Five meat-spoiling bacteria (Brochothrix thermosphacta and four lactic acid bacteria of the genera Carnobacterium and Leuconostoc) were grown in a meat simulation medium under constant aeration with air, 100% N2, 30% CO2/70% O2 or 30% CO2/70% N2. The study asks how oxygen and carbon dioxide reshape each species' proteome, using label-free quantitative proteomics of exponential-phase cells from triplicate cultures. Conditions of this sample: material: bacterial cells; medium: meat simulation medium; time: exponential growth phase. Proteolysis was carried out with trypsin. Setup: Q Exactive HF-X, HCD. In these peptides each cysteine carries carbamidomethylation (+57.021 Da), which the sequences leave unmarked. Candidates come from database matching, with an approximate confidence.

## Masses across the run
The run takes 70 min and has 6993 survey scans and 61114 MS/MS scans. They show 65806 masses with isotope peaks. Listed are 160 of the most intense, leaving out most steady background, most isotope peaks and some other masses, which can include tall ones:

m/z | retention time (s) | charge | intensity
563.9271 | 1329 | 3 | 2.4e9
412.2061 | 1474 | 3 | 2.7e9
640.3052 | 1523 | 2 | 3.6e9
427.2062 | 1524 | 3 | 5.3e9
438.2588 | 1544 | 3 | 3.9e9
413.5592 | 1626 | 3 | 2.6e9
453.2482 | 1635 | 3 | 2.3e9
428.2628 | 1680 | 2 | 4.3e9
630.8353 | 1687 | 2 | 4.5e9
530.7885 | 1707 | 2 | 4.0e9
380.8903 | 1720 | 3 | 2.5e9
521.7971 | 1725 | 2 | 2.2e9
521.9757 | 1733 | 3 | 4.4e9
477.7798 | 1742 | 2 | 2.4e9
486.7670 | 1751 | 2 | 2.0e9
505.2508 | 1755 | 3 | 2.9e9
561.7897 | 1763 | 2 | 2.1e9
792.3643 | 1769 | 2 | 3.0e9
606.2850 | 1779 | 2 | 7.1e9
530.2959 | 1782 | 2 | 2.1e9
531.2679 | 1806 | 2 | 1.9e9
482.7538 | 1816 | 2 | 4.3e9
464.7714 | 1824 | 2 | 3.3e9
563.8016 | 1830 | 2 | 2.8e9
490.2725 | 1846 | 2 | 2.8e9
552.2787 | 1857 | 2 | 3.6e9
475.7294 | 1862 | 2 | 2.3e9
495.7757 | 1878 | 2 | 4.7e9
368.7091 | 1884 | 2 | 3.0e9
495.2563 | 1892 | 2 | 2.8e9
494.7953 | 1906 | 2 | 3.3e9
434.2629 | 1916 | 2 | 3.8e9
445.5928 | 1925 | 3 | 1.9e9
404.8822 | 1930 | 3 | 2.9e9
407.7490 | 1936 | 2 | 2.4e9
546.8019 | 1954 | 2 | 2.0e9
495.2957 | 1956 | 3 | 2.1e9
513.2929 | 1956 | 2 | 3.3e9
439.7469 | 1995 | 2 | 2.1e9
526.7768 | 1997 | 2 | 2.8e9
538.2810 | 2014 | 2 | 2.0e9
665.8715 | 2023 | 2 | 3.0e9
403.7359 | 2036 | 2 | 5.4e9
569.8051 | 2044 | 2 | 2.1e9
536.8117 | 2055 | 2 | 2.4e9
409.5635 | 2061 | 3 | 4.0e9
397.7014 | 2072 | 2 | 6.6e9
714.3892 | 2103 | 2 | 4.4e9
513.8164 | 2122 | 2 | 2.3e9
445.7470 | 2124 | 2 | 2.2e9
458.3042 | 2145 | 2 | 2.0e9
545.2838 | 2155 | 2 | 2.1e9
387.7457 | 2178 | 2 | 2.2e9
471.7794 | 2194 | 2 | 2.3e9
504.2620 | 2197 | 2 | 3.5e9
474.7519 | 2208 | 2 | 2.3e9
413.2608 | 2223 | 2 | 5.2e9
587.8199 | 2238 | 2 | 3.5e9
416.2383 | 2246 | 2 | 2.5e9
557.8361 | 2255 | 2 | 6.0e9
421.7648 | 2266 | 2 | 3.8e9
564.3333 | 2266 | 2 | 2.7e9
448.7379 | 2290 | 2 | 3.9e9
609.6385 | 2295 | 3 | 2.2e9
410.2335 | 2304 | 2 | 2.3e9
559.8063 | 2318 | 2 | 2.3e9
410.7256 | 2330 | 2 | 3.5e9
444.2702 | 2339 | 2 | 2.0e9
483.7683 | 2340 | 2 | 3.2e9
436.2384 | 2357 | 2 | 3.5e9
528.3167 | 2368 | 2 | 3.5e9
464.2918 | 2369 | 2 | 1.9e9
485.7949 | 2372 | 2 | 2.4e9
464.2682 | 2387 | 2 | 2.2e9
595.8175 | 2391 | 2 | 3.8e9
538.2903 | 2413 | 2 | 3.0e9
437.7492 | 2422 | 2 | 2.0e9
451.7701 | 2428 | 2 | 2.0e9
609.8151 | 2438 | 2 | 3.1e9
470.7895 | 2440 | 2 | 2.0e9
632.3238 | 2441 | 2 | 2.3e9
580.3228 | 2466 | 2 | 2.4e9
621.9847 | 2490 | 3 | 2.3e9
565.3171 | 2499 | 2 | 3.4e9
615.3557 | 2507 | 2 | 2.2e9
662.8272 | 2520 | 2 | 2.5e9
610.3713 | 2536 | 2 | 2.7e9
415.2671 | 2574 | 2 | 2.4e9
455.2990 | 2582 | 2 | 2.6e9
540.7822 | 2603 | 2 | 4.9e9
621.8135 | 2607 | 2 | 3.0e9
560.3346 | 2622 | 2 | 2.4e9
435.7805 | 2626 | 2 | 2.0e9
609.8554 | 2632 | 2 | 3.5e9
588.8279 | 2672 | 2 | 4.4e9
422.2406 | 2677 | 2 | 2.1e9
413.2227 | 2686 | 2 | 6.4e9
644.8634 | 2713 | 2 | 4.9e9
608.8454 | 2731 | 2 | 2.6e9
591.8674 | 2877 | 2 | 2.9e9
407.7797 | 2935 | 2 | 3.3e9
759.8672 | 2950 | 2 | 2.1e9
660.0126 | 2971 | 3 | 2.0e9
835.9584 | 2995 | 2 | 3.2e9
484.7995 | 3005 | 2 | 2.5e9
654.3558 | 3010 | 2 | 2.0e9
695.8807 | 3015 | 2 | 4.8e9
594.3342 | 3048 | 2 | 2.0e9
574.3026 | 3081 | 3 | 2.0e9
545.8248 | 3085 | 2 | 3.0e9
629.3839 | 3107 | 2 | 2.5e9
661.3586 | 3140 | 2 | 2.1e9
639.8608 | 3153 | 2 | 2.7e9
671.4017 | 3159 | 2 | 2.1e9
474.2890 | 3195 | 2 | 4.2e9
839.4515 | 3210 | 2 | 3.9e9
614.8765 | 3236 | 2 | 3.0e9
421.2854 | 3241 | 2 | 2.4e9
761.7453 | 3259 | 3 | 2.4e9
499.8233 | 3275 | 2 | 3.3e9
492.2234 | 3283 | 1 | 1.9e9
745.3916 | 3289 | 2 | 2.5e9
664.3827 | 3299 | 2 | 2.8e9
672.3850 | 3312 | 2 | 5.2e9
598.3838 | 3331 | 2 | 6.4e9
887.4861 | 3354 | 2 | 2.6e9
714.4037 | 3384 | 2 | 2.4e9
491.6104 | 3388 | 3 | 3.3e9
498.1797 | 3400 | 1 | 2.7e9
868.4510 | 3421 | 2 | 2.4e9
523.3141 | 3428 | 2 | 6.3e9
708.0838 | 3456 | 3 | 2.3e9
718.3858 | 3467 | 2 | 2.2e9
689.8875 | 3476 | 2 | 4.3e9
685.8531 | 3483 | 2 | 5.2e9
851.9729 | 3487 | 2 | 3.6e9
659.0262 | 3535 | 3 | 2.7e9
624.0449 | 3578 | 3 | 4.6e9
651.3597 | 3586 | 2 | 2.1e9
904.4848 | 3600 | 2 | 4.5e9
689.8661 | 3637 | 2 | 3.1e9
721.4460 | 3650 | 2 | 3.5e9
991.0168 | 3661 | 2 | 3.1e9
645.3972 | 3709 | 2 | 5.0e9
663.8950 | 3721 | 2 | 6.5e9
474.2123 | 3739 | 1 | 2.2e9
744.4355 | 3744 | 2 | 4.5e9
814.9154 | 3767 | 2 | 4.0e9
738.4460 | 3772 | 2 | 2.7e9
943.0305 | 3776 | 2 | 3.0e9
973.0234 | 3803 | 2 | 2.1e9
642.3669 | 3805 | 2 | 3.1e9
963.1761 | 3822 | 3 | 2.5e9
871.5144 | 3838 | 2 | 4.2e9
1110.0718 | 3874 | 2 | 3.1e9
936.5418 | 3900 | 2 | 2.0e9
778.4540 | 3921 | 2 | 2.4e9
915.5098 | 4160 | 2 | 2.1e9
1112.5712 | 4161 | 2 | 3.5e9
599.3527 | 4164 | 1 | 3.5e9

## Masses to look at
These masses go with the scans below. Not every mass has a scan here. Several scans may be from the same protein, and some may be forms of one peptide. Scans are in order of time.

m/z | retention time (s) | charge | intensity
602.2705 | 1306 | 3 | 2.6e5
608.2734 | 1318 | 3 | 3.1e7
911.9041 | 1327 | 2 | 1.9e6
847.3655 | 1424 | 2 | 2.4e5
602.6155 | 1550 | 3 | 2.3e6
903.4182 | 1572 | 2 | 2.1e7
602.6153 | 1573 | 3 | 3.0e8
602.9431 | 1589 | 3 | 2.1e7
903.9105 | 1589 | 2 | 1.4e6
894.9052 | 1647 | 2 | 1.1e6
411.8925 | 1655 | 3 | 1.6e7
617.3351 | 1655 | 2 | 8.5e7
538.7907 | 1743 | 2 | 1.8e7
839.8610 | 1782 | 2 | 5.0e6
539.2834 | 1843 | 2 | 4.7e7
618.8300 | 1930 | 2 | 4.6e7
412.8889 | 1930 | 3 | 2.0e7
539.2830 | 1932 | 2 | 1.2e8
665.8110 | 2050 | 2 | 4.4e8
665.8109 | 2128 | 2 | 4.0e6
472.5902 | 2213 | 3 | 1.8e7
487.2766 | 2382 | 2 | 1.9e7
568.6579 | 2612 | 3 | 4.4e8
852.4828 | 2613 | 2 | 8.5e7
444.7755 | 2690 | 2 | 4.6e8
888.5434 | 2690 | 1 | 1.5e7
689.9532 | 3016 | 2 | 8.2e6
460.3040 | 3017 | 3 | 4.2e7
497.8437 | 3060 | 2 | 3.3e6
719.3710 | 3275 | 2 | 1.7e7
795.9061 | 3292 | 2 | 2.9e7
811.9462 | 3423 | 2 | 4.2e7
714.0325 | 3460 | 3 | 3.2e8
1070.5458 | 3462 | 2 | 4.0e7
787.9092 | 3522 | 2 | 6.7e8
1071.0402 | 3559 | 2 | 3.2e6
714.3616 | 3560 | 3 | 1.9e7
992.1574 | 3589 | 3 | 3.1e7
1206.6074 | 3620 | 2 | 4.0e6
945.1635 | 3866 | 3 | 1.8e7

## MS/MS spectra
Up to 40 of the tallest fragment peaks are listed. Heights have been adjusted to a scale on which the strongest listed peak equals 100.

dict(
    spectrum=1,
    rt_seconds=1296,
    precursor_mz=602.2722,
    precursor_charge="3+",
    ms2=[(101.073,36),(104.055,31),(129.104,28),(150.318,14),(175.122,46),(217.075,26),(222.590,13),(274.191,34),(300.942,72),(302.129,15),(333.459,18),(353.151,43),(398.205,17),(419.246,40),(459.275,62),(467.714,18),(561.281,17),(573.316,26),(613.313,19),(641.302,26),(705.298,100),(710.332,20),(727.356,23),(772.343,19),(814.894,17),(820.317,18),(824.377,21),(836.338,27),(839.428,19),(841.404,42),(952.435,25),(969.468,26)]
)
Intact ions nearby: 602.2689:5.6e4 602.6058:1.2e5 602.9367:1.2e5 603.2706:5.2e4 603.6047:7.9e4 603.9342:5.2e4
Identified fragments:
175.12 y_1
274.19 y_2
459.28 y_4
613.31 y_6
727.36 y_7
841.40 y_8
969.47 y_9
705.30 b_6
353.15 b_6²⁺
836.34 b_7
710.33 y_7-NH3
824.38 y_8-NH3
952.44 y_9-NH3
641.30 b_6-CH4SO
772.34 b_7-CH4SO
101.07 imm(Q)
104.06 imm(M)
Candidate peptides: {"KGEM(+15.99)QDMQNNGN(-17.03)GQVR": "35%", "KGEM(+15.99)QDMQNN(-17.03)GNGQVR": "30%", "anything else": "35%"}
These differ only in where the modification sits.
From: Large ribosomal subunit assembly factor BipA (typA, A0A2R8A0V0), if the peptide is right

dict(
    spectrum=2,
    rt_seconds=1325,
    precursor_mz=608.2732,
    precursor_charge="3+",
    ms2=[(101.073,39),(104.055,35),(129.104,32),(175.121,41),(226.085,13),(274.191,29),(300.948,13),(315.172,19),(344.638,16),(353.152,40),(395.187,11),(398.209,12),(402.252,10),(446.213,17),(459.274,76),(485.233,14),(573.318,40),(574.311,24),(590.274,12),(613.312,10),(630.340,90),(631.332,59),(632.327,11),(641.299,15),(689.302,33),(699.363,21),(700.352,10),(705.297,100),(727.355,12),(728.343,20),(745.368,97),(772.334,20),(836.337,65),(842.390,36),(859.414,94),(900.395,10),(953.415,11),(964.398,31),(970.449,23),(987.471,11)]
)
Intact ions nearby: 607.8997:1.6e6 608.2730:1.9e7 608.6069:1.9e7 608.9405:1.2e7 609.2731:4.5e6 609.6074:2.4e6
Identified fragments:
175.12 y_1
274.19 y_2
402.25 y_3
459.27 y_4
573.32 y_5
630.34 y_6
745.37 y_7
859.41 y_8
987.47 y_9
315.17 b_3
590.27 b_5
705.30 b_6
353.15 b_6²⁺
836.34 b_7
964.40 b_8
613.31 y_6-NH3
728.34 y_7-NH3
842.39 y_8-NH3
970.45 y_9-NH3
398.21 b_4-CH4SO
641.30 b_6-CH4SO
344.64 b_6-NH3²⁺
772.33 b_7-CH4SO
900.40 b_8-CH4SO
101.07 imm(Q)
104.06 imm(M)
Candidate peptides: {"KGEM(+15.99)QDMQNN(+0.98)GNGQVR": "75%", "KGEM(+15.99)QDMQNNGN(+0.98)GQVR": "10%", "KGEMQDM(+15.99)QNN(+0.98)GNGQVR": "10%"}
These differ only in where the modification sits.
From: Large ribosomal subunit assembly factor BipA (typA, A0A2R8A0V0)

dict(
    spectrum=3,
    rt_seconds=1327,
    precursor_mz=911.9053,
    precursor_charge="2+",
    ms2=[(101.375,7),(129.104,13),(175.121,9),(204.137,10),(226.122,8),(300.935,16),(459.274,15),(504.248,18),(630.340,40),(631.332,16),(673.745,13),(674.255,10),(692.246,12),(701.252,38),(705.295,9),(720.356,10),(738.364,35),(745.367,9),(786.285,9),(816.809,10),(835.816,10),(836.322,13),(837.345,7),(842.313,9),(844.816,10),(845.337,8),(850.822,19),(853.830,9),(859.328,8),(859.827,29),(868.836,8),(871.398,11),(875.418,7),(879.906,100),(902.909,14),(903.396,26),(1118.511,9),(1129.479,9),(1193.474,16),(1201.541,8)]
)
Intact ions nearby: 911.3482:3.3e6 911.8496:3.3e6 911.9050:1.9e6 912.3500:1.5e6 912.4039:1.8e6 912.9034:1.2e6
Identified fragments:
175.12 y_1
459.27 y_4
630.34 y_6
745.37 y_7
1118.51 y_10
705.30 b_6
1193.47 b_10
674.26 b_12-NH3²⁺
879.91 precursor-CH4SO²⁺
902.91 precursor-H2O²⁺
903.40 precursor-NH3²⁺
Candidate peptides: {"KGEM(+15.99)QDMQNN(+0.98)GNGQVR": "85%", "anything else": "15%"}
From: Large ribosomal subunit assembly factor BipA (typA, A0A2R8A0V0)

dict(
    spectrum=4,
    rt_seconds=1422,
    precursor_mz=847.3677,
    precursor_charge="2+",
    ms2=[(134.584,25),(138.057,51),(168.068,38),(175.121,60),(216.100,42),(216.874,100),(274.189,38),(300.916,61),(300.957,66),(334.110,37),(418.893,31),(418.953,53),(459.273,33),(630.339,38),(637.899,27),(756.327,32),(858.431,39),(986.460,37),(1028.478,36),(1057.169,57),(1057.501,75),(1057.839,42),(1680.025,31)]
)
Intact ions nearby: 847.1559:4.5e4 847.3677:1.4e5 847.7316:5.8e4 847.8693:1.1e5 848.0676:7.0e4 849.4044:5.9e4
Relative to scan 3, the neutral mass is about 129.08 Da lighter. Recurring here: that scan's y_1, y_4 and y_6.
Identified fragments:
175.12 y_1
274.19 y_2
459.27 y_4
630.34 y_6
858.43 y_8
334.11 b_3
Candidate peptides: {"GEM(+15.99)QDMQNNGNGQVR": "80%", "GEMQDM(+15.99)QNNGNGQVR": "20%"}
These differ only in where the modification sits.
From: Large ribosomal subunit assembly factor BipA (typA, A0A2R8A0V0)

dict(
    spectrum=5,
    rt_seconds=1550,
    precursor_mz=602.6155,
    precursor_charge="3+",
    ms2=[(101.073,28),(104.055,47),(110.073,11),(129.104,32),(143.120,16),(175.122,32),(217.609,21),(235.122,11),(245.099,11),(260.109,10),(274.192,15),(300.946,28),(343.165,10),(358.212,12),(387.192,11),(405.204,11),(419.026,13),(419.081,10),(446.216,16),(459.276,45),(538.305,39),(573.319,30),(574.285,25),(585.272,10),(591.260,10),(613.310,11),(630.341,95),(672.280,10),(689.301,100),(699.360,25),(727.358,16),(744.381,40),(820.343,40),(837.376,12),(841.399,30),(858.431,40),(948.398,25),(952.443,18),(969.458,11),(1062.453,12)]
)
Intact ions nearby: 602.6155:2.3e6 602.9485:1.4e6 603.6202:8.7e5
Relative to scan 3, the neutral mass is about 16.97 Da lighter. Recurring here: scan 3's y_1, y_4 and y_6.
Identified fragments:
175.12 y_1
274.19 y_2
459.28 y_4
573.32 y_5
630.34 y_6
744.38 y_7
858.43 y_8
446.22 b_4
689.30 b_6
820.34 b_7
948.40 b_8
1062.45 b_9
613.31 y_6-NH3
727.36 y_7-NH3
841.40 y_8-NH3
969.46 y_9-NH3
672.28 b_6-NH3
260.11 int. MQ
101.07 imm(Q)
104.06 imm(M)
Candidate peptides: {"KGEMQDMQNNGNGQVR": "99%"}
From: Large ribosomal subunit assembly factor BipA (typA, A0A2R8A0V0)

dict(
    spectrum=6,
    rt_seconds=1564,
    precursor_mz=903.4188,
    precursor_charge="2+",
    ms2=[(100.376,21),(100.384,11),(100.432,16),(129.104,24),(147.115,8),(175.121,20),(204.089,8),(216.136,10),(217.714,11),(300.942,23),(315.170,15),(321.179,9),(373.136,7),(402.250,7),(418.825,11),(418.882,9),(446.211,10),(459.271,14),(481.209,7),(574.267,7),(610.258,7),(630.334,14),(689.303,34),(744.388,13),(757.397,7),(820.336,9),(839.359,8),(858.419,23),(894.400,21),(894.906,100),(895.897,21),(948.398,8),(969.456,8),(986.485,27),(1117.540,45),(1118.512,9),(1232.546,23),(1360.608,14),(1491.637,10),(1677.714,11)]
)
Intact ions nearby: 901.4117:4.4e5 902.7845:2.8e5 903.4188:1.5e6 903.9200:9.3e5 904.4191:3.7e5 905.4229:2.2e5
Same neutral mass as scan 5, in a different charge state and at about the same time. Shared peaks include that scan's b_6, b_7, b_8, y_1, y_4, y_6, y_7 and y_8.
Identified fragments:
175.12 y_1
402.25 y_3
459.27 y_4
630.33 y_6
744.39 y_7
858.42 y_8
986.49 y_9
1117.54 y_10
1232.55 y_11
1360.61 y_12
1491.64 y_13
1677.71 y_15
839.36 y_15²⁺
315.17 b_3
446.21 b_4
574.27 b_5
689.30 b_6
820.34 b_7
948.40 b_8
969.46 y_9-NH3
894.40 precursor-H2O²⁺
894.91 precursor-NH3²⁺
Candidate peptides: {"KGEMQDMQNNGNGQVR": "99%"}
From: Large ribosomal subunit assembly factor BipA (typA, A0A2R8A0V0)

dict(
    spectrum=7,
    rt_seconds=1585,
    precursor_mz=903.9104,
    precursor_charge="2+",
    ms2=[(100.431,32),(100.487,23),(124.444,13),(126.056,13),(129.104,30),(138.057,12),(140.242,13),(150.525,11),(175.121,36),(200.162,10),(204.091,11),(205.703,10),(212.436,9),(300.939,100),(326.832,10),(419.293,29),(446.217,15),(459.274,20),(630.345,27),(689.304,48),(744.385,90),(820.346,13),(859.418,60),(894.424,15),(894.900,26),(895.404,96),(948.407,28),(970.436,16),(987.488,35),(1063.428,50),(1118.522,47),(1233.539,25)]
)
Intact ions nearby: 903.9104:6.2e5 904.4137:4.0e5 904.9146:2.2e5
Compared with scan 5, this peptide measures about 0.98 Da heavier. Recurring here: that scan's b_4, b_6, b_7, b_8, y_1, y_4, y_6 and y_7. Moved by the same mass: that scan's b_9 to 1063.43, y_8 to 859.42.
Identified fragments:
175.12 y_1
459.27 y_4
630.35 y_6
744.39 y_7
859.42 y_8
987.49 y_9
1118.52 y_10
1233.54 y_11
446.22 b_4
689.30 b_6
820.35 b_7
948.41 b_8
1063.43 b_9
970.44 y_9-NH3
894.90 precursor-H2O²⁺
895.40 precursor-NH3²⁺
Candidate peptides: {"KGEMQDMQN(+0.98)NGNGQVR": "80%", "KGEMQDMQNN(+0.98)GNGQVR": "10%"}
These differ only in where the modification sits.
From: Large ribosomal subunit assembly factor BipA (typA, A0A2R8A0V0)

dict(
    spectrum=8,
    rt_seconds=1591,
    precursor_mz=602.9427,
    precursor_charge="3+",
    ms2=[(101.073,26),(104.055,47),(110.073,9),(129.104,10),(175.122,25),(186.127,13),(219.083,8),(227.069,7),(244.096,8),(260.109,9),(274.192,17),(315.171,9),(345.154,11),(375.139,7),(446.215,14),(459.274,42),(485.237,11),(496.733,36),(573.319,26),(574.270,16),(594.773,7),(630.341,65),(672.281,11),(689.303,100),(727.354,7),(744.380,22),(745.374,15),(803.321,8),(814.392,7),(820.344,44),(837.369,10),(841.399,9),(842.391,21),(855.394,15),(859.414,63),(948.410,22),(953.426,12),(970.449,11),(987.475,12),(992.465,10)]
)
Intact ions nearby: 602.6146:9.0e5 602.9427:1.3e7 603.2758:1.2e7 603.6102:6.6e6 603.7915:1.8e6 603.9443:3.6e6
Against scan 5, the neutral mass is about 0.98 Da heavier. The peaks in common include that scan's b_6, b_7, b_8, y_1, y_2, y_4, y_5 and y_6. Shifted by that mass: that scan's y_7 to 745.37, y_8 to 859.41.
Identified fragments:
175.12 y_1
274.19 y_2
459.27 y_4
573.32 y_5
630.34 y_6
745.37 y_7
859.41 y_8
987.48 y_9
186.13 b_2
315.17 b_3
446.22 b_4
574.27 b_5
689.30 b_6
345.15 b_6²⁺
820.34 b_7
948.41 b_8
842.39 y_8-NH3
970.45 y_9-NH3
672.28 b_6-NH3
803.32 b_7-NH3
244.10 int. QD
260.11 int. MQ
375.14 int. MQD
101.07 imm(Q)
104.06 imm(M)
Candidate peptides: {"KGEMQDMQNN(+0.98)GNGQVR": "85%", "KGEMQDMQN(+0.98)NGNGQVR": "15%"}
These differ only in where the modification sits.
From: Large ribosomal subunit assembly factor BipA (typA, A0A2R8A0V0)

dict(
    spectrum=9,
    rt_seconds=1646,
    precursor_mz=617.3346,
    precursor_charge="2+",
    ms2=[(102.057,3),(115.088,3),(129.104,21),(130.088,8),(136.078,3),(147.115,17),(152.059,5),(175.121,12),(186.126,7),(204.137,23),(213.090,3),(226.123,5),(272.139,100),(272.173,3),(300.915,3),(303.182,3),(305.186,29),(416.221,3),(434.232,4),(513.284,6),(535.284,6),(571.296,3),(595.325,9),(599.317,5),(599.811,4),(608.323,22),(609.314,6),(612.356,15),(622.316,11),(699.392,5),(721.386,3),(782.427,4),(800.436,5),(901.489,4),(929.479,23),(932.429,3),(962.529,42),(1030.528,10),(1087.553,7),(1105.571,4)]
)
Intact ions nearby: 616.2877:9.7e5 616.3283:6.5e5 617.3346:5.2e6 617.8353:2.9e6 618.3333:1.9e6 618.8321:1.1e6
Identified fragments:
147.12 y_1
204.14 y_2
305.19 y_3
434.23 y_4
535.28 y_5
622.32 y_6
721.39 y_7
962.53 y_10
272.14 b_2
513.28 b_5
612.36 b_6
699.39 b_7
800.44 b_8
929.48 b_9
1030.53 b_10
1087.55 b_11
129.10 y_1-H2O
130.09 y_1-NH3
186.13 y_2-H2O
416.22 y_4-H2O
595.33 b_6-NH3
782.43 b_8-H2O
901.49 a_9
608.32 precursor-H2O²⁺
102.06 imm(E)
Candidate peptides: {"RN(+0.98)GALVSTETGK": "99%"}
From: Large ribosomal subunit assembly factor BipA (typA, A0A2R8A0V0)

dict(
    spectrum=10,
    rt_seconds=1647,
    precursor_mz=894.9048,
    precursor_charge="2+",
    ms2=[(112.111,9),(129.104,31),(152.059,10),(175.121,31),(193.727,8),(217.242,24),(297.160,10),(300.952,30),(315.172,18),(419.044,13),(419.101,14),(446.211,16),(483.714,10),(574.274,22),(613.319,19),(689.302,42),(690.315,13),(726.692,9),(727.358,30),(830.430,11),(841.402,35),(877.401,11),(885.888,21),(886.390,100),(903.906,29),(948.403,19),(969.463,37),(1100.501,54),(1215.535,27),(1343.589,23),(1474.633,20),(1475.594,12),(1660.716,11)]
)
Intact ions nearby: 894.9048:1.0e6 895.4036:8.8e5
Identified fragments:
175.12 y_1
613.32 y_6
727.36 y_7
841.40 y_8
969.46 y_9
1100.50 y_10
1215.54 y_11
1343.59 y_12
1474.63 y_13
1660.72 y_15
315.17 b_3
446.21 b_4
574.27 b_5
689.30 b_6
948.40 b_8
297.16 b_3-H2O
886.39 precursor-NH3²⁺
Candidate peptides: {"KGEMQDMQNNGN(-17.03)GQVR": "45%", "KGEMQDMQNNGNGQ(-17.03)VR": "20%", "KGEMQDMQNN(-17.03)GNGQVR": "5%", "anything else": "30%"}
These differ only in where the modification sits.
From: Large ribosomal subunit assembly factor BipA (typA, A0A2R8A0V0), if the peptide is right

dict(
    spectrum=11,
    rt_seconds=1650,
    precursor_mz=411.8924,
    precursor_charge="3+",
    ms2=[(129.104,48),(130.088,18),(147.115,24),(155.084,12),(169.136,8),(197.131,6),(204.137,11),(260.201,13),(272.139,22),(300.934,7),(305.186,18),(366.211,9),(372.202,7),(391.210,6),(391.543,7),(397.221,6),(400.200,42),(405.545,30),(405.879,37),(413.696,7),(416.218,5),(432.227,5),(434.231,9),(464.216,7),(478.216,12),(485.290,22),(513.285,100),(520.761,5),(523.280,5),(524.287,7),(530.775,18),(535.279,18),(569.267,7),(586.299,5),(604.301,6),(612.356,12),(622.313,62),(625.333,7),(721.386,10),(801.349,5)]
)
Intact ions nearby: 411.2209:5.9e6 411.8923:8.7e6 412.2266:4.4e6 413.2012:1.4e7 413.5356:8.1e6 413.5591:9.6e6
The same neutral mass as scan 9, in a different charge state and at about the same time. The peaks in common include scan 9's b_6, y_1, y_2, y_3, y_4, y_5, y_6 and y_7.
Identified fragments:
147.12 y_1
204.14 y_2
305.19 y_3
434.23 y_4
535.28 y_5
622.31 y_6
721.39 y_7
272.14 b_2
400.20 b_4
513.29 b_5
612.36 b_6
129.10 y_1-H2O
130.09 y_1-NH3
416.22 y_4-H2O
604.30 y_6-H2O
372.20 a_4
485.29 a_5
Candidate peptides: {"RN(+0.98)GALVSTETGK": "99%"}
From: Large ribosomal subunit assembly factor BipA (typA, A0A2R8A0V0)

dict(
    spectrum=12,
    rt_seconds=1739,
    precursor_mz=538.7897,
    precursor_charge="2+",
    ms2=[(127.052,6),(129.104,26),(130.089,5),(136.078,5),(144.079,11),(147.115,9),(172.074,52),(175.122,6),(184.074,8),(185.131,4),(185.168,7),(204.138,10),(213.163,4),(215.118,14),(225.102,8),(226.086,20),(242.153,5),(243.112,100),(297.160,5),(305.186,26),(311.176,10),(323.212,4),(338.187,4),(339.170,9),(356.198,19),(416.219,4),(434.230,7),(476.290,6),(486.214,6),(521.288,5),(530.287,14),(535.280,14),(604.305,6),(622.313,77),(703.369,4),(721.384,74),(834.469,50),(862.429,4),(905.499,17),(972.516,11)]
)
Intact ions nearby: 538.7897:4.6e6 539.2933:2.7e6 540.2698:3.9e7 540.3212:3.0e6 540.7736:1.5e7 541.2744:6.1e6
Compared with scan 9, this peptide measures about 157.09 Da lighter. Shared peaks include that scan's y_1, y_2, y_3, y_4, y_5, y_6 and y_7. Shifted by that mass: that scan's b_5 to 356.20 (b_4 here).
Identified fragments:
147.12 y_1
204.14 y_2
305.19 y_3
434.23 y_4
535.28 y_5
622.31 y_6
721.38 y_7
834.47 y_8
905.50 y_9
172.07 b_2
243.11 b_3
356.20 b_4
129.10 y_1-H2O
130.09 y_1-NH3
416.22 y_4-H2O
604.31 y_6-H2O
703.37 y_7-H2O
225.10 b_3-H2O
226.09 b_3-NH3
338.19 b_4-H2O
339.17 b_4-NH3
144.08 a_2
215.12 a_3
185.13 int. AL
185.17 int. LV-CO
213.16 int. LV
242.15 int. GAL
Candidate peptides: {"NGALVSTETGK": "99%"}
From: Large ribosomal subunit assembly factor BipA (typA, A0A2R8A0V0)

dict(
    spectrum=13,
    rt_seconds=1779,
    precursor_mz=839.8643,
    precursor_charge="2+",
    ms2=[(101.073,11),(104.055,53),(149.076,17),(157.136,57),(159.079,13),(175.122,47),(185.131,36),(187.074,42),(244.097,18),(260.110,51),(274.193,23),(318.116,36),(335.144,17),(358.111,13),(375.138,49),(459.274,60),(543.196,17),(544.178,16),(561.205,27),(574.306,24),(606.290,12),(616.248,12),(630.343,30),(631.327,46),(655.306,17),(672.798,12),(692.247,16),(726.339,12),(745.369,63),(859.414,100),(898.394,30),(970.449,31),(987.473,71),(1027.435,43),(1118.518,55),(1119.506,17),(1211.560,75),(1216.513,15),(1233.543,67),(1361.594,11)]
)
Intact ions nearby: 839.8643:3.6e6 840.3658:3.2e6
Against scan 8, the neutral mass is about 128.09 Da lighter. The peaks in common include scan 8's y_1, y_2, y_4, y_7, y_8 and y_9. Moved by the same mass: scan 8's b_3 to 187.07 (b_2 here), b_4 to 318.12 (b_3 here), b_6 to 561.21 (b_5 here), b_7 to 692.25 (b_6 here).
Identified fragments:
175.12 y_1
274.19 y_2
459.27 y_4
574.31 y_5
631.33 y_6
745.37 y_7
859.41 y_8
987.47 y_9
1118.52 y_10
1233.54 y_11
1361.59 y_12
187.07 b_2
318.12 b_3
561.21 b_5
692.25 b_6
970.45 y_9-NH3
1216.51 y_11-NH3
672.80 y_12-NH3²⁺
543.20 b_5-H2O
544.18 b_5-NH3
159.08 a_2
244.10 int. QD
260.11 int. MQ
375.14 int. MQD
101.07 imm(Q)
104.06 imm(M)
Candidate peptides: {"GEMQDMQNNGN(+0.98)GQVR": "95%"}
From: Large ribosomal subunit assembly factor BipA (typA, A0A2R8A0V0)

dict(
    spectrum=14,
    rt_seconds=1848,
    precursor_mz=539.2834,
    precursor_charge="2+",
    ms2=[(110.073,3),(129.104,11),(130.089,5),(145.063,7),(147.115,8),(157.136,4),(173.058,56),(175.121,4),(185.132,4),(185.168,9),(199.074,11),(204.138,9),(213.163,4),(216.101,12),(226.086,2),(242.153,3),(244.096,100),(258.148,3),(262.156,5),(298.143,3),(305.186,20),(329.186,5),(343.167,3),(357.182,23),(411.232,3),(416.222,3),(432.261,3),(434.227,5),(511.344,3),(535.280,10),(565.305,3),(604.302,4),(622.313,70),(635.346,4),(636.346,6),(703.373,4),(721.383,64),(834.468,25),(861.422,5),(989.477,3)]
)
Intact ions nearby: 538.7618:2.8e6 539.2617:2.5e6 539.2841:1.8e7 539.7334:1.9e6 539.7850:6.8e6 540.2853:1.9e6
Relative to scan 12, the neutral mass is about 0.99 Da heavier. The peaks in common include that scan's y_1, y_2, y_3, y_4, y_5, y_6, y_7 and y_8. Shifted by that mass: scan 12's b_2 to 173.06, b_3 to 244.10, b_4 to 357.18.
Identified fragments:
147.12 y_1
204.14 y_2
305.19 y_3
434.23 y_4
535.28 y_5
622.31 y_6
721.38 y_7
834.47 y_8
173.06 b_2
244.10 b_3
357.18 b_4
129.10 y_1-H2O
130.09 y_1-NH3
416.22 y_4-H2O
604.30 y_6-H2O
703.37 y_7-H2O
226.09 b_3-H2O
145.06 a_2
216.10 a_3
329.19 a_4
157.14 int. AL-CO
185.13 int. AL
185.17 int. LV-CO
213.16 int. LV
242.15 int. GAL
Candidate peptides: {"N(+0.98)GALVSTETGK": "99%"}
From: Large ribosomal subunit assembly factor BipA (typA, A0A2R8A0V0)

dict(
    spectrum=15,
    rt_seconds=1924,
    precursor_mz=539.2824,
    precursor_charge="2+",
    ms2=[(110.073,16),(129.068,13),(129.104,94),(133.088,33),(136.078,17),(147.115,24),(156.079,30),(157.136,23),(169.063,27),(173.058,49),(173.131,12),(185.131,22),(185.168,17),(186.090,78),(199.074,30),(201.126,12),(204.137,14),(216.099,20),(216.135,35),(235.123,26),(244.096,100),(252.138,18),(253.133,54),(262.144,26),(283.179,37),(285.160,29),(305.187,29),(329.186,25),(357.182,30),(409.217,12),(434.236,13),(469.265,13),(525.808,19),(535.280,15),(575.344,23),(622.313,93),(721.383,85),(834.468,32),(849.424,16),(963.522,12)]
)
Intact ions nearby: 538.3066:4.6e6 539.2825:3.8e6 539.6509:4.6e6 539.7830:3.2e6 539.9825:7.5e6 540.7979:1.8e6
Same precursor as scan 14. Shared peaks include that scan's y_1, y_2, y_3, y_4, y_5, y_6, y_7 and y_8.
Identified fragments:
147.12 y_1
204.14 y_2
305.19 y_3
434.24 y_4
535.28 y_5
622.31 y_6
721.38 y_7
834.47 y_8
173.06 b_2
244.10 b_3
357.18 b_4
129.10 y_1-H2O
216.10 a_3
329.19 a_4
Candidate peptides: {"N(+0.98)GALVSTETGK": "95%"}
From: Large ribosomal subunit assembly factor BipA (typA, A0A2R8A0V0)

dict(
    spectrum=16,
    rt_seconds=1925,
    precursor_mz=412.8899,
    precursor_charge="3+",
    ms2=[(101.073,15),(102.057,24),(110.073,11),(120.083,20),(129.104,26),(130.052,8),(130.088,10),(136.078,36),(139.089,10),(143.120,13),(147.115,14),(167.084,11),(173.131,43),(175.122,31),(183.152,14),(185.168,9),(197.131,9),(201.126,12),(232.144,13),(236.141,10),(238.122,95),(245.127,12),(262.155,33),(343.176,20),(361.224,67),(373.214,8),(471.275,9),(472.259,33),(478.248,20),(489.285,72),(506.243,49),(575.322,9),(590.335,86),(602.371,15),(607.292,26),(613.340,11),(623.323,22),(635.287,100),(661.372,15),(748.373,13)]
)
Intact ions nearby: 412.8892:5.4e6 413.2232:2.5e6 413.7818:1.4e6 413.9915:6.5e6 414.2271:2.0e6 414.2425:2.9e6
Identified fragments:
175.12 y_1
262.16 y_2
361.22 y_3
489.29 y_4
602.37 y_5
343.18 b_3
506.24 b_4
635.29 b_5
748.37 b_6
245.13 y_2-NH3
471.28 y_4-H2O
472.26 y_4-NH3
236.14 y_4-H2O²⁺
478.25 a_4
607.29 a_5
101.07 imm(Q)
102.06 imm(E)
136.08 imm(Y)
Candidate peptides: {"REGYELQVSR": "99%"}
From: Large ribosomal subunit assembly factor BipA (typA, A0A2R8A0V0)

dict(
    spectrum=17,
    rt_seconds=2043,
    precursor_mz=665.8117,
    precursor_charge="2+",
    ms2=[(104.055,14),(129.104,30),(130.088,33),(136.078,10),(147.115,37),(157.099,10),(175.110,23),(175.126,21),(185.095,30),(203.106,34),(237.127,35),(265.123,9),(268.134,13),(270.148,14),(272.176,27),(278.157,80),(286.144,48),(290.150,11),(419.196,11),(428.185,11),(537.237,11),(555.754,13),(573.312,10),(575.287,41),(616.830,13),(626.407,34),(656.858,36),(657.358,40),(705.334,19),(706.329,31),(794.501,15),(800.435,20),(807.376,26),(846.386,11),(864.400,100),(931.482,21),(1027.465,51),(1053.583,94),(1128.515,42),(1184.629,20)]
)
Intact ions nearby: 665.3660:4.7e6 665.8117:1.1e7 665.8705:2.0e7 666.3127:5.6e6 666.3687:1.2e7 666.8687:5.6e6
Identified fragments:
290.15 y_2
419.20 y_3
575.29 y_5
706.33 y_6
807.38 y_7
864.40 y_8
1027.47 y_9
1128.52 y_10
203.11 b_2
846.39 y_8-H2O
555.75 y_10-H2O²⁺
185.10 b_2-H2O
286.14 b_3-H2O
175.11 a_2
129.10 int. GV-CO
157.10 int. GV
237.13 int. TY-CO
265.12 int. TY
104.06 imm(M)
136.08 imm(Y)
Candidate peptides: {"TTTYGTMGVEDR": "99%"}
From: Large ribosomal subunit assembly factor BipA (typA, A0A2R8A0V0)
Apparently also in the isolation window: RVVISAPASGDMK [z=2] - y_1 147.12, y_2 278.16, y_5 537.24, b_6 626.41, y_7 705.33, b_8 794.50, b_11 1053.58, b_12 1184.63

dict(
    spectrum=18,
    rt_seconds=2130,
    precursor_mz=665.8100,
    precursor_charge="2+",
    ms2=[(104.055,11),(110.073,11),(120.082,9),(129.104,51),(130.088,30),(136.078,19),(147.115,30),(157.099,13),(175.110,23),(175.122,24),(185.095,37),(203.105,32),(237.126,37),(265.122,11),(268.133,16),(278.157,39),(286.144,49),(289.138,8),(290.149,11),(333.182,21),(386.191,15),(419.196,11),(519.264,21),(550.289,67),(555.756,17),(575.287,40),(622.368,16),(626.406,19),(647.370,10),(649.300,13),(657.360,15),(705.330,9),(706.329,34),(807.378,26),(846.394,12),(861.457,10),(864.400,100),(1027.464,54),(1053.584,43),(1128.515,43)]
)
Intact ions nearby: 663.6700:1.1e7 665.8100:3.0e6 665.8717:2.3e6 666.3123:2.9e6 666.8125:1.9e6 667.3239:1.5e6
Same precursor as scan 17. Recurring here: scan 17's y_2, y_3, y_5, y_6, y_7, y_8, y_9 and y_10.
Identified fragments:
175.12 y_1
290.15 y_2
419.20 y_3
575.29 y_5
706.33 y_6
807.38 y_7
864.40 y_8
1027.46 y_9
1128.52 y_10
203.11 b_2
846.39 y_8-H2O
555.76 y_10-H2O²⁺
185.10 b_2-H2O
286.14 b_3-H2O
175.11 a_2
129.10 int. GV-CO
157.10 int. GV
237.13 int. TY-CO
265.12 int. TY
104.06 imm(M)
136.08 imm(Y)
Candidate peptides: {"TTTYGTMGVEDR": "99%"}
From: Large ribosomal subunit assembly factor BipA (typA, A0A2R8A0V0)

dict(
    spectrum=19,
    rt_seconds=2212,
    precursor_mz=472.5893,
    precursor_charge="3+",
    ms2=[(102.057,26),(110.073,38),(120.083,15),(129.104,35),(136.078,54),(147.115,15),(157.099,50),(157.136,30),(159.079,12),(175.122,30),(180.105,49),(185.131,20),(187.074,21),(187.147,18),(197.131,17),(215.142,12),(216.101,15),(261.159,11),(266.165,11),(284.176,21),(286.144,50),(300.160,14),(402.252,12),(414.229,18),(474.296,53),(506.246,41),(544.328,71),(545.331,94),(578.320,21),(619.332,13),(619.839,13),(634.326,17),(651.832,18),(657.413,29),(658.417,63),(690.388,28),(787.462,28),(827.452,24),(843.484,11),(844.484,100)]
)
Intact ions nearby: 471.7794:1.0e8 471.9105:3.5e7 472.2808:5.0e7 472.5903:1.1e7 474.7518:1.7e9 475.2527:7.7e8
Identified fragments:
175.12 y_1
690.39 y_6
827.45 y_7
414.23 y_7²⁺
578.32 y_10²⁺
651.83 y_11²⁺
619.84 y_11-CH4SO²⁺
197.13 b_2-CH4SO
110.07 imm(H)
Candidate peptides: {"LM(+15.99)SQLHTDVSLR": "99%"}
From: Large ribosomal subunit assembly factor BipA (typA, A0A2R8A0V0)

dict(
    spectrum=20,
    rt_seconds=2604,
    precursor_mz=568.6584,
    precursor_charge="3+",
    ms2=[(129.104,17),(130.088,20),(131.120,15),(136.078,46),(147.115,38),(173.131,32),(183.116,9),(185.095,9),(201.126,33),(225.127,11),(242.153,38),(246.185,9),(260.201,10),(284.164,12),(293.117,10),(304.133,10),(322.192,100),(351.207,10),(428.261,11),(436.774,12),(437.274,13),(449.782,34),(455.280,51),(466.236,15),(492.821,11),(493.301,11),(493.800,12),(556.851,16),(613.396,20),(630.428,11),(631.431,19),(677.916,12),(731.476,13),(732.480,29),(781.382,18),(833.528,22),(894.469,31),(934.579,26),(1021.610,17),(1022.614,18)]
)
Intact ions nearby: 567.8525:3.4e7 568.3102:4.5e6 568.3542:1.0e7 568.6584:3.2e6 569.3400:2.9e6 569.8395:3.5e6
Identified fragments:
147.12 y_1
246.19 y_2
492.82 y_9²⁺
556.85 y_10²⁺
613.40 y_11²⁺
677.92 y_12²⁺
129.10 y_1-H2O
130.09 y_1-NH3
284.16 int. PSV
136.08 imm(Y)
Candidate peptides: {"EGYELQVSRPSVIVK": "90%"}
From: Large ribosomal subunit assembly factor BipA (typA, A0A2R8A0V0)

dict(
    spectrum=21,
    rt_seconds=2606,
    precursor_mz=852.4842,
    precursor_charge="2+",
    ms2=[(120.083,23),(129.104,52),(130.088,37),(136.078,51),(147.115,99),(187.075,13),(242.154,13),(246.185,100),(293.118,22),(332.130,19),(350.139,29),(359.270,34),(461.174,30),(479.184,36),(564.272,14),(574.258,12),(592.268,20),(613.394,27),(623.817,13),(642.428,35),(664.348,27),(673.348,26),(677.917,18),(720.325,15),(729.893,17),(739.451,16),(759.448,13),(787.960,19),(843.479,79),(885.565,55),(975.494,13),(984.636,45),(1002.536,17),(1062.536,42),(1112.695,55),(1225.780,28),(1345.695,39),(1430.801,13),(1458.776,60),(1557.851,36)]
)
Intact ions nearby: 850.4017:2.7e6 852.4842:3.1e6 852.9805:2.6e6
The same neutral mass as scan 20, at another charge and at about the same time. Shared peaks include that scan's y_1, y_2, y_11²⁺ and y_12²⁺.
Identified fragments:
147.12 y_1
246.19 y_2
359.27 y_3
642.43 y_6
885.57 y_8
984.64 y_9
1112.70 y_10
1225.78 y_11
613.39 y_11²⁺
677.92 y_12²⁺
759.45 y_13²⁺
787.96 y_14²⁺
187.08 b_2
350.14 b_3
479.18 b_4
592.27 b_5
720.33 b_6
1062.54 b_9
623.82 b_11²⁺
1345.70 b_12
673.35 b_12²⁺
1458.78 b_13
729.89 b_13²⁺
1557.85 b_14
129.10 y_1-H2O
130.09 y_1-NH3
332.13 b_3-H2O
461.17 b_4-H2O
574.26 b_5-H2O
664.35 b_12-H2O²⁺
564.27 a_5
843.48 precursor-H2O²⁺
242.15 int. LQ
293.12 int. YE
136.08 imm(Y)
Candidate peptides: {"EGYELQVSRPSVIVK": "99%"}
From: Large ribosomal subunit assembly factor BipA (typA, A0A2R8A0V0)

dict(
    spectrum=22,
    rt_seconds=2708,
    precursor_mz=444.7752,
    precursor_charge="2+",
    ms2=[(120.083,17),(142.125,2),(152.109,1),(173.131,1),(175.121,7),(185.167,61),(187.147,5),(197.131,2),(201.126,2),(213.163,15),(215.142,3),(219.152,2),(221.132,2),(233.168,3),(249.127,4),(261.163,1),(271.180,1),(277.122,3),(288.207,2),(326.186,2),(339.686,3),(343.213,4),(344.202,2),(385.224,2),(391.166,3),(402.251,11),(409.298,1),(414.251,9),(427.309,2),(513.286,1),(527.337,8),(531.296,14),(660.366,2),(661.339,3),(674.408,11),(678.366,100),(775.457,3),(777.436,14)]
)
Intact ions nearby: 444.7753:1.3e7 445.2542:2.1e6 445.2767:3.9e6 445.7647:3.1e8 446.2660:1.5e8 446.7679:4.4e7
Identified fragments:
175.12 y_1
343.21 y_3
414.25 y_4
527.34 y_5
674.41 y_6
775.46 y_7
215.14 b_2
326.19 y_3-NH3
197.13 b_2-H2O
344.20 b_3-H2O
187.15 a_2
120.08 imm(F)
Candidate peptides: {"LTFLAPAR": "99%"}
From: Large ribosomal subunit assembly factor BipA (typA, A0A2R8A0V0)
Apparently also in the isolation window: LVFENLR [z=2] - b_2 213.16, y_2 288.21, y_3 402.25, y_4 531.30, y_5 678.37, y_6 777.44

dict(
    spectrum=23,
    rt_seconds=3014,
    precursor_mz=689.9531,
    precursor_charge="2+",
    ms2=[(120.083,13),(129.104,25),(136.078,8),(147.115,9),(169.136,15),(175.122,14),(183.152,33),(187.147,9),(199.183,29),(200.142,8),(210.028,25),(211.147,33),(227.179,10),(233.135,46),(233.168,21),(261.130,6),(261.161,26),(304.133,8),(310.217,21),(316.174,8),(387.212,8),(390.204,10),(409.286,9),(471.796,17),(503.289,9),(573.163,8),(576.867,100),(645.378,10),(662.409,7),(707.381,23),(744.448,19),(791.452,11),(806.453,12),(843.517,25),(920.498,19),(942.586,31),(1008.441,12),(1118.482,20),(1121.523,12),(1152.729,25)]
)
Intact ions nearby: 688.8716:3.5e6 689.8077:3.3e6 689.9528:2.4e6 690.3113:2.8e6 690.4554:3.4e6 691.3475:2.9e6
Identified fragments:
175.12 y_1
645.38 y_5
744.45 y_6
843.52 y_7
942.59 y_8
471.80 y_8²⁺
1152.73 y_10
576.87 y_10²⁺
227.18 b_2
199.18 a_2
310.22 int. PIV
409.29 int. PIVV
Candidate peptides: {"LIPIVVVNKIDR": "99%"}
From: Large ribosomal subunit assembly factor BipA (typA, A0A2R8A0V0)

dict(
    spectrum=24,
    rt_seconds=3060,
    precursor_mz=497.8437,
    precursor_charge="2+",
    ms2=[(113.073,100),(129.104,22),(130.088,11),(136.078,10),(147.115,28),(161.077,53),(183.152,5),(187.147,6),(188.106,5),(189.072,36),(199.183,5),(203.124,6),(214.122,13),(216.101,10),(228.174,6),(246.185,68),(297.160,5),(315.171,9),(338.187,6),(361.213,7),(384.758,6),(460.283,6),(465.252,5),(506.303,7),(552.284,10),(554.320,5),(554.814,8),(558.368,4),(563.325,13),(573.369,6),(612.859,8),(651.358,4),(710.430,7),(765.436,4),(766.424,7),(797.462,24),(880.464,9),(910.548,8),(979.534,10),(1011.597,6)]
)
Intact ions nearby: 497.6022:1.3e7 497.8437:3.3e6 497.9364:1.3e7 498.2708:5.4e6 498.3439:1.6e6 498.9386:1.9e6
Identified fragments:
147.12 y_1
558.37 y_5
384.76 y_7²⁺
130.09 y_1-NH3
199.18 a_2
Candidate peptides: {"LIPIVVVNK": "90%"}
From: Large ribosomal subunit assembly factor BipA (typA, A0A2R8A0V0)

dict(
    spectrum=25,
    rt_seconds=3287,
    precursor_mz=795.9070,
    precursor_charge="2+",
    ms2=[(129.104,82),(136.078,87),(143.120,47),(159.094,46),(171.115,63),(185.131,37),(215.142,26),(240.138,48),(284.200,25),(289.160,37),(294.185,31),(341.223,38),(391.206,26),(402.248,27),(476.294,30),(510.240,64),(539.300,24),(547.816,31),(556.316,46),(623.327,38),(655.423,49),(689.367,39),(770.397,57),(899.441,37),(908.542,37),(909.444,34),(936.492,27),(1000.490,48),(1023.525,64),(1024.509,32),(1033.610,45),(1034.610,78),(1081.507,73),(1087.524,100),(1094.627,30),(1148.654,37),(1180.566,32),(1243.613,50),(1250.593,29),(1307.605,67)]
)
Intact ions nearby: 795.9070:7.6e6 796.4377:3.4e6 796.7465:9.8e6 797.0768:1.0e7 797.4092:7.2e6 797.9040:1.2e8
Identified fragments:
510.24 y_4
623.33 y_5
770.40 y_6
899.44 y_7
1000.49 y_8
1087.52 y_9
1250.59 y_10
1307.61 y_11
171.12 b_2
284.20 b_3
341.22 b_4
936.49 y_8-CH4SO
1023.53 y_9-CH4SO
1243.61 y_11-CH4SO
143.12 a_2
136.08 imm(Y)
Candidate peptides: {"GLIGYSTEFLSM(+15.99)TR": "99%"}
From: Large ribosomal subunit assembly factor BipA (typA, A0A2R8A0V0)

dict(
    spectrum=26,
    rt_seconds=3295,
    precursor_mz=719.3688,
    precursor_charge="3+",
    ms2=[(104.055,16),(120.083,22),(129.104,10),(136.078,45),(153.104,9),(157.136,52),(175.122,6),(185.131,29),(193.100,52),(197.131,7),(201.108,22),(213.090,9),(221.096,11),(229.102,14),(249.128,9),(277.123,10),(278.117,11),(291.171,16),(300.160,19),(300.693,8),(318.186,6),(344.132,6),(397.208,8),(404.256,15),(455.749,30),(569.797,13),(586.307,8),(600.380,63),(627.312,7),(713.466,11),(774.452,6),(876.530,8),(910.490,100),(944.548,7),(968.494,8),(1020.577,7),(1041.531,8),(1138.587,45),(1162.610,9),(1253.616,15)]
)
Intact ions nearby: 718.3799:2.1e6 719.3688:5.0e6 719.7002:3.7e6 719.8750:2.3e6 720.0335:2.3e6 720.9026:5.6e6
Identified fragments:
291.17 y_3
404.26 y_4
600.38 y_6
300.69 y_6²⁺
713.47 y_7
876.53 y_8
968.49 y_17²⁺
221.10 b_2
278.12 b_3
129.10 y_1-H2O
193.10 a_2
104.06 imm(M)
120.08 imm(F)
136.08 imm(Y)
Candidate peptides: {"GYGIM(+15.99)NHTFDQYLPVLSGK": "90%"}
From: Large ribosomal subunit assembly factor BipA (typA, A0A2R8A0V0)

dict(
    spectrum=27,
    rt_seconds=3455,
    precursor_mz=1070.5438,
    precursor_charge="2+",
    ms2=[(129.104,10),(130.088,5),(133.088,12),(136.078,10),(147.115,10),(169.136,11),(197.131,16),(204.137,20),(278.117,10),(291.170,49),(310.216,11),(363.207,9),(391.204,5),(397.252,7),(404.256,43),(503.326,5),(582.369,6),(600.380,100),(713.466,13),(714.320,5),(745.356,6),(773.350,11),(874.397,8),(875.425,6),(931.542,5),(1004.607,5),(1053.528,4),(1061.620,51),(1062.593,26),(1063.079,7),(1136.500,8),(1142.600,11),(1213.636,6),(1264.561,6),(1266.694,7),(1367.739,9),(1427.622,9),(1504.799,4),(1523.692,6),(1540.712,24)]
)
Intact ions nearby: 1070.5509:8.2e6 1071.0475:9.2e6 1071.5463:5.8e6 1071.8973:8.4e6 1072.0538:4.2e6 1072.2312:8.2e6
Against scan 26, the neutral mass is about 16.01 Da lighter. Recurring here: scan 26's b_3, y_3, y_4, y_6 and y_7.
Identified fragments:
147.12 y_1
204.14 y_2
291.17 y_3
404.26 y_4
503.33 y_5
600.38 y_6
713.47 y_7
1266.69 y_11
1367.74 y_12
1504.80 y_13
278.12 b_3
391.20 b_4
773.35 b_7
874.40 b_8
1136.50 b_10
1264.56 b_11
1427.62 b_12
714.32 b_12²⁺
1540.71 b_13
129.10 y_1-H2O
130.09 y_1-NH3
582.37 y_6-H2O
1523.69 b_13-NH3
363.21 a_4
745.36 a_7
169.14 int. PV-CO
197.13 int. PV
310.22 int. LPV
397.25 int. PVLS
136.08 imm(Y)
Candidate peptides: {"GYGIMNHTFDQYLPVLSGK": "99%"}
From: Large ribosomal subunit assembly factor BipA (typA, A0A2R8A0V0)

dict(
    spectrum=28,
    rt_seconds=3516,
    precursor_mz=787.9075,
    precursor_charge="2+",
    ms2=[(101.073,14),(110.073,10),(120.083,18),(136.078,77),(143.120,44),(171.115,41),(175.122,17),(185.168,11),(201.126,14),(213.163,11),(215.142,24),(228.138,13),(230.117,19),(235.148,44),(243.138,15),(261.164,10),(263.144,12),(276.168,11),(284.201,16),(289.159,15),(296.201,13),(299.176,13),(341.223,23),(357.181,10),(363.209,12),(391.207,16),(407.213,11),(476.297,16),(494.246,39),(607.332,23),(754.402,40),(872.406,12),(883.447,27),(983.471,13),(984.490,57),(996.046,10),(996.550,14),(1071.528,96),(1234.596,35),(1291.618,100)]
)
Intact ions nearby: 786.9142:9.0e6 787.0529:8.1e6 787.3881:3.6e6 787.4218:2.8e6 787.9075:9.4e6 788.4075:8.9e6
Against scan 25, this peptide measures about 16.00 Da lighter. Recurring here: scan 25's b_2, b_3 and b_4. Moved by the same mass: that scan's y_4 to 494.25, y_5 to 607.33, y_6 to 754.40, y_7 to 883.45, y_8 to 984.49.
Identified fragments:
175.12 y_1
276.17 y_2
407.21 y_3
494.25 y_4
607.33 y_5
754.40 y_6
883.45 y_7
984.49 y_8
1071.53 y_9
1234.60 y_10
1291.62 y_11
171.12 b_2
284.20 b_3
341.22 b_4
143.12 a_2
201.13 int. LS
261.16 int. FL
120.08 imm(F)
136.08 imm(Y)
Candidate peptides: {"GLIGYSTEFLSMTR": "99%"}
From: Large ribosomal subunit assembly factor BipA (typA, A0A2R8A0V0)

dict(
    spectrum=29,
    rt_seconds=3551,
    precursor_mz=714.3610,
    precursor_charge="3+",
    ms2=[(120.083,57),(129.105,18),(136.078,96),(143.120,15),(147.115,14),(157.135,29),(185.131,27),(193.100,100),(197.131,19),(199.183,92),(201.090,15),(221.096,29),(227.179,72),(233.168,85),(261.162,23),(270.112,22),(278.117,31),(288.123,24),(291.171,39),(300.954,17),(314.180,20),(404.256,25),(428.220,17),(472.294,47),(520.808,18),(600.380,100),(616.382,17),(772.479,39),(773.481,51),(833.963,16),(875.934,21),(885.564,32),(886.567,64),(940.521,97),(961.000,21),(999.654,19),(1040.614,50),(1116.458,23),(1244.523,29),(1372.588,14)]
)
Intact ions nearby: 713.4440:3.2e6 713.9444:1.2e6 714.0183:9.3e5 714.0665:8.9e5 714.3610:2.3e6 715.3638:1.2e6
Relative to scan 27, the neutral mass is about 0.99 Da heavier. Recurring here: scan 27's b_3, y_1, y_3, y_4 and y_6.
Identified fragments:
147.12 y_1
291.17 y_3
404.26 y_4
600.38 y_6
875.93 y_15²⁺
961.00 y_17²⁺
221.10 b_2
278.12 b_3
129.11 y_1-H2O
193.10 a_2
120.08 imm(F)
136.08 imm(Y)
Candidate peptides: {"GYGIMN(+0.98)HTFDQYLPVLSGK": "70%", "GYGIMNHTFDQ(+0.98)YLPVLSGK": "10%", "anything else": "20%"}
These differ only in where the modification sits.
From: Large ribosomal subunit assembly factor BipA (typA, A0A2R8A0V0), if the peptide is right

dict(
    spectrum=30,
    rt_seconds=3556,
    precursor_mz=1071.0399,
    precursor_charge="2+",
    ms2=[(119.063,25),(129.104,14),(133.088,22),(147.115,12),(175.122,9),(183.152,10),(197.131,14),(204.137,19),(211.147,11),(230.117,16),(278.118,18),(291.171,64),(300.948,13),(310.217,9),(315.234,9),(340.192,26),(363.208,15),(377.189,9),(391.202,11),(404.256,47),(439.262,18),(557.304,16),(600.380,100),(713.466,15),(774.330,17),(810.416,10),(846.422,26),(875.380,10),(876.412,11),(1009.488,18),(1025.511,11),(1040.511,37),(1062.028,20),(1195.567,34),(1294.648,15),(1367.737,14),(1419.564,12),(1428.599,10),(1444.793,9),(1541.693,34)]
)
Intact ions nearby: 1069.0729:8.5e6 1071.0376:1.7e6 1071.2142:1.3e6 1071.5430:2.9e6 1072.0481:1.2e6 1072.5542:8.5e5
Compared with scan 27, this peptide measures about 0.99 Da heavier. The peaks in common include scan 27's b_4, y_1, y_2, y_3, y_4, y_6, y_7 and y_12. Shifted by that mass: that scan's b_7 to 774.33, b_8 to 875.38, b_12 to 1428.60, b_13 to 1541.69.
Identified fragments:
147.12 y_1
204.14 y_2
291.17 y_3
404.26 y_4
600.38 y_6
713.47 y_7
1367.74 y_12
810.42 y_14²⁺
278.12 b_3
391.20 b_4
774.33 b_7
875.38 b_8
1428.60 b_12
1541.69 b_13
129.10 y_1-H2O
363.21 a_4
1062.03 precursor-H2O²⁺
183.15 int. LP-CO
197.13 int. PV
211.15 int. LP
310.22 int. LPV
Candidate peptides: {"GYGIMN(+0.98)HTFDQYLPVLSGK": "95%"}
From: Large ribosomal subunit assembly factor BipA (typA, A0A2R8A0V0)

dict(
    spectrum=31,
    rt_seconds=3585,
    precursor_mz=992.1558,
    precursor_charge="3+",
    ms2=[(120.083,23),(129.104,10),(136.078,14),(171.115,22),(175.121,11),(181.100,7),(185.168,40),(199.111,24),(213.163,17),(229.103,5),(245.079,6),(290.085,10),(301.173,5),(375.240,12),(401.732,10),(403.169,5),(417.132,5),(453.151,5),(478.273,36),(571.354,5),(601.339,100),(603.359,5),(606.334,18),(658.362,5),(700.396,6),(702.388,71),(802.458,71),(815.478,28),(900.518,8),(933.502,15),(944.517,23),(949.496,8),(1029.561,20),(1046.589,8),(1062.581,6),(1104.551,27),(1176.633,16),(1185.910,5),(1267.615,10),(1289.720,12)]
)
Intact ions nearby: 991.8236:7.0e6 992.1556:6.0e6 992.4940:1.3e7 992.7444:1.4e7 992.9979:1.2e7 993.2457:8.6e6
Identified fragments:
175.12 y_1
375.24 y_3
601.34 y_5
301.17 y_5²⁺
702.39 y_6
815.48 y_7
944.52 y_8
1104.55 y_9
1267.62 y_10
571.35 b_5
700.40 b_6
900.52 b_8
1029.56 b_9
1176.63 b_10
1289.72 b_11
171.12 int. LG
181.10 int. TP-H2O
199.11 int. TP
245.08 int. DE
290.09 int. CE
403.17 int. CEI
417.13 int. GDDE
453.15 int. EYC
120.08 imm(F)
136.08 imm(Y)
Candidate peptides: {"KLSLEESLEFLGDDEYCEITPESIR via the M+2 peak": "99%"}
From: Large ribosomal subunit assembly factor BipA (typA, A0A2R8A0V0)

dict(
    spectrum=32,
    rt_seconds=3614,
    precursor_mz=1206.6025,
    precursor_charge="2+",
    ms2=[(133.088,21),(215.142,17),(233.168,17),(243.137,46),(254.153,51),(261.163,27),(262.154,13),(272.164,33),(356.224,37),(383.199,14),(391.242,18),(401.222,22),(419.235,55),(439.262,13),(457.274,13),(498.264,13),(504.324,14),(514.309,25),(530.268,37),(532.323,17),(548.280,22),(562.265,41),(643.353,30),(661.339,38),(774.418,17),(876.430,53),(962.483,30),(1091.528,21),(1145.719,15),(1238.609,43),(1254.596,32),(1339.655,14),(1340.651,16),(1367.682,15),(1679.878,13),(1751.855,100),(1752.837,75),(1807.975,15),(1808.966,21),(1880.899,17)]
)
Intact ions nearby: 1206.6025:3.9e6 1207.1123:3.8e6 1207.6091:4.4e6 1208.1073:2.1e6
Identified fragments:
262.15 y_2
562.27 y_5
661.34 y_6
774.42 y_7
962.48 y_9
1091.53 y_10
1254.60 y_11
1367.68 y_12
876.43 y_16²⁺
1880.90 y_17
272.16 b_3
419.24 b_4
532.32 b_5
254.15 b_3-H2O
401.22 b_4-H2O
514.31 b_5-H2O
643.35 b_6-H2O
391.24 a_4
504.32 a_5
215.14 int. TI
233.17 int. IF-CO
243.14 int. IE
261.16 int. IF
498.26 int. PGTEI
Candidate peptides: {"GTIFIEPGTEIYEGMIVGENSR": "90%"}
From: Large ribosomal subunit assembly factor BipA (typA, A0A2R8A0V0)

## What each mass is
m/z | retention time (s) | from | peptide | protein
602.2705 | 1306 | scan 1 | KGEM(+15.99)QDMQNNGN(-17.03)GQVR (only a guess) | typA, if the peptide is right
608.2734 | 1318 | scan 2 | KGEM(+15.99)QDMQNN(+0.98)GNGQVR (site uncertain) | typA
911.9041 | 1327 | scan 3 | KGEM(+15.99)QDMQNN(+0.98)GNGQVR | typA
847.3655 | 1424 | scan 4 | GEM(+15.99)QDMQNNGNGQVR (site uncertain) | typA
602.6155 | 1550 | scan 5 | KGEMQDMQNNGNGQVR | typA
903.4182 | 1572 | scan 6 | KGEMQDMQNNGNGQVR | typA
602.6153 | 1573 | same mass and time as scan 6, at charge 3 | KGEMQDMQNNGNGQVR | typA
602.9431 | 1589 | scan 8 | KGEMQDMQNN(+0.98)GNGQVR (site uncertain) | typA
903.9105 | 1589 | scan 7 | KGEMQDMQN(+0.98)NGNGQVR (site uncertain) | typA
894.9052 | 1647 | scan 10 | KGEMQDMQNNGN(-17.03)GQVR (only a guess) | typA, if the peptide is right
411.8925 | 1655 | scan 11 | RN(+0.98)GALVSTETGK | typA
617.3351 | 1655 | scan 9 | RN(+0.98)GALVSTETGK | typA
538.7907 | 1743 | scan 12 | NGALVSTETGK | typA
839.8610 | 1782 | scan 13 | GEMQDMQNNGN(+0.98)GQVR | typA
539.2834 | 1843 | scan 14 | N(+0.98)GALVSTETGK | typA
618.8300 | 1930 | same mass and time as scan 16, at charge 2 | REGYELQVSR | typA
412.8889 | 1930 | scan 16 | REGYELQVSR | typA
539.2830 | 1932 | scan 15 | N(+0.98)GALVSTETGK | typA
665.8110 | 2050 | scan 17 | TTTYGTMGVEDR | typA
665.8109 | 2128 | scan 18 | TTTYGTMGVEDR | typA
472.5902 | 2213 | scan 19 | LM(+15.99)SQLHTDVSLR | typA
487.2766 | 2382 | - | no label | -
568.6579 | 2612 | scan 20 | EGYELQVSRPSVIVK | typA
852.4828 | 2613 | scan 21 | EGYELQVSRPSVIVK | typA
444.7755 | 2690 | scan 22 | LTFLAPAR | typA
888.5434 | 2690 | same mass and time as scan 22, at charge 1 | LTFLAPAR | typA
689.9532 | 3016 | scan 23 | LIPIVVVNKIDR | typA
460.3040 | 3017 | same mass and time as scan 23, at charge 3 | LIPIVVVNKIDR | typA
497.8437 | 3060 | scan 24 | LIPIVVVNK | typA
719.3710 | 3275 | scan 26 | GYGIM(+15.99)NHTFDQYLPVLSGK | typA
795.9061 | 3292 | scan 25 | GLIGYSTEFLSM(+15.99)TR | typA
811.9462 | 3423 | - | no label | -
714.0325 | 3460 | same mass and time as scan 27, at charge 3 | GYGIMNHTFDQYLPVLSGK | typA
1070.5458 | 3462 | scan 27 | GYGIMNHTFDQYLPVLSGK | typA
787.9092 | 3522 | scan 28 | GLIGYSTEFLSMTR | typA
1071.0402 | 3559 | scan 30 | GYGIMN(+0.98)HTFDQYLPVLSGK | typA
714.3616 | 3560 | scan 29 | GYGIMN(+0.98)HTFDQYLPVLSGK (uncertain) | typA, if the peptide is right
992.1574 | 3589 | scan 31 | KLSLEESLEFLGDDEYCEITPESIR via the M+2 peak | typA
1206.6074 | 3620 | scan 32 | GTIFIEPGTEIYEGMIVGENSR | typA
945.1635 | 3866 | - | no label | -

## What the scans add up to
- Scans 2, 3, 4, 5, 6, 7, 8, 9, 11, 12, 13, 14, 15, 16, 17, 18, 19, 20, 21, 22, 23, 24, 25, 26, 27, 28, 30, 31 and 32: 15 peptides of Large ribosomal subunit assembly factor BipA (typA, A0A2R8A0V0). These scans cover residues 123-134, 339-350, 379-394, 427-483, 488-533 and 566-590 of its 614 residues. Scans 1, 10 and 29 may belong here too.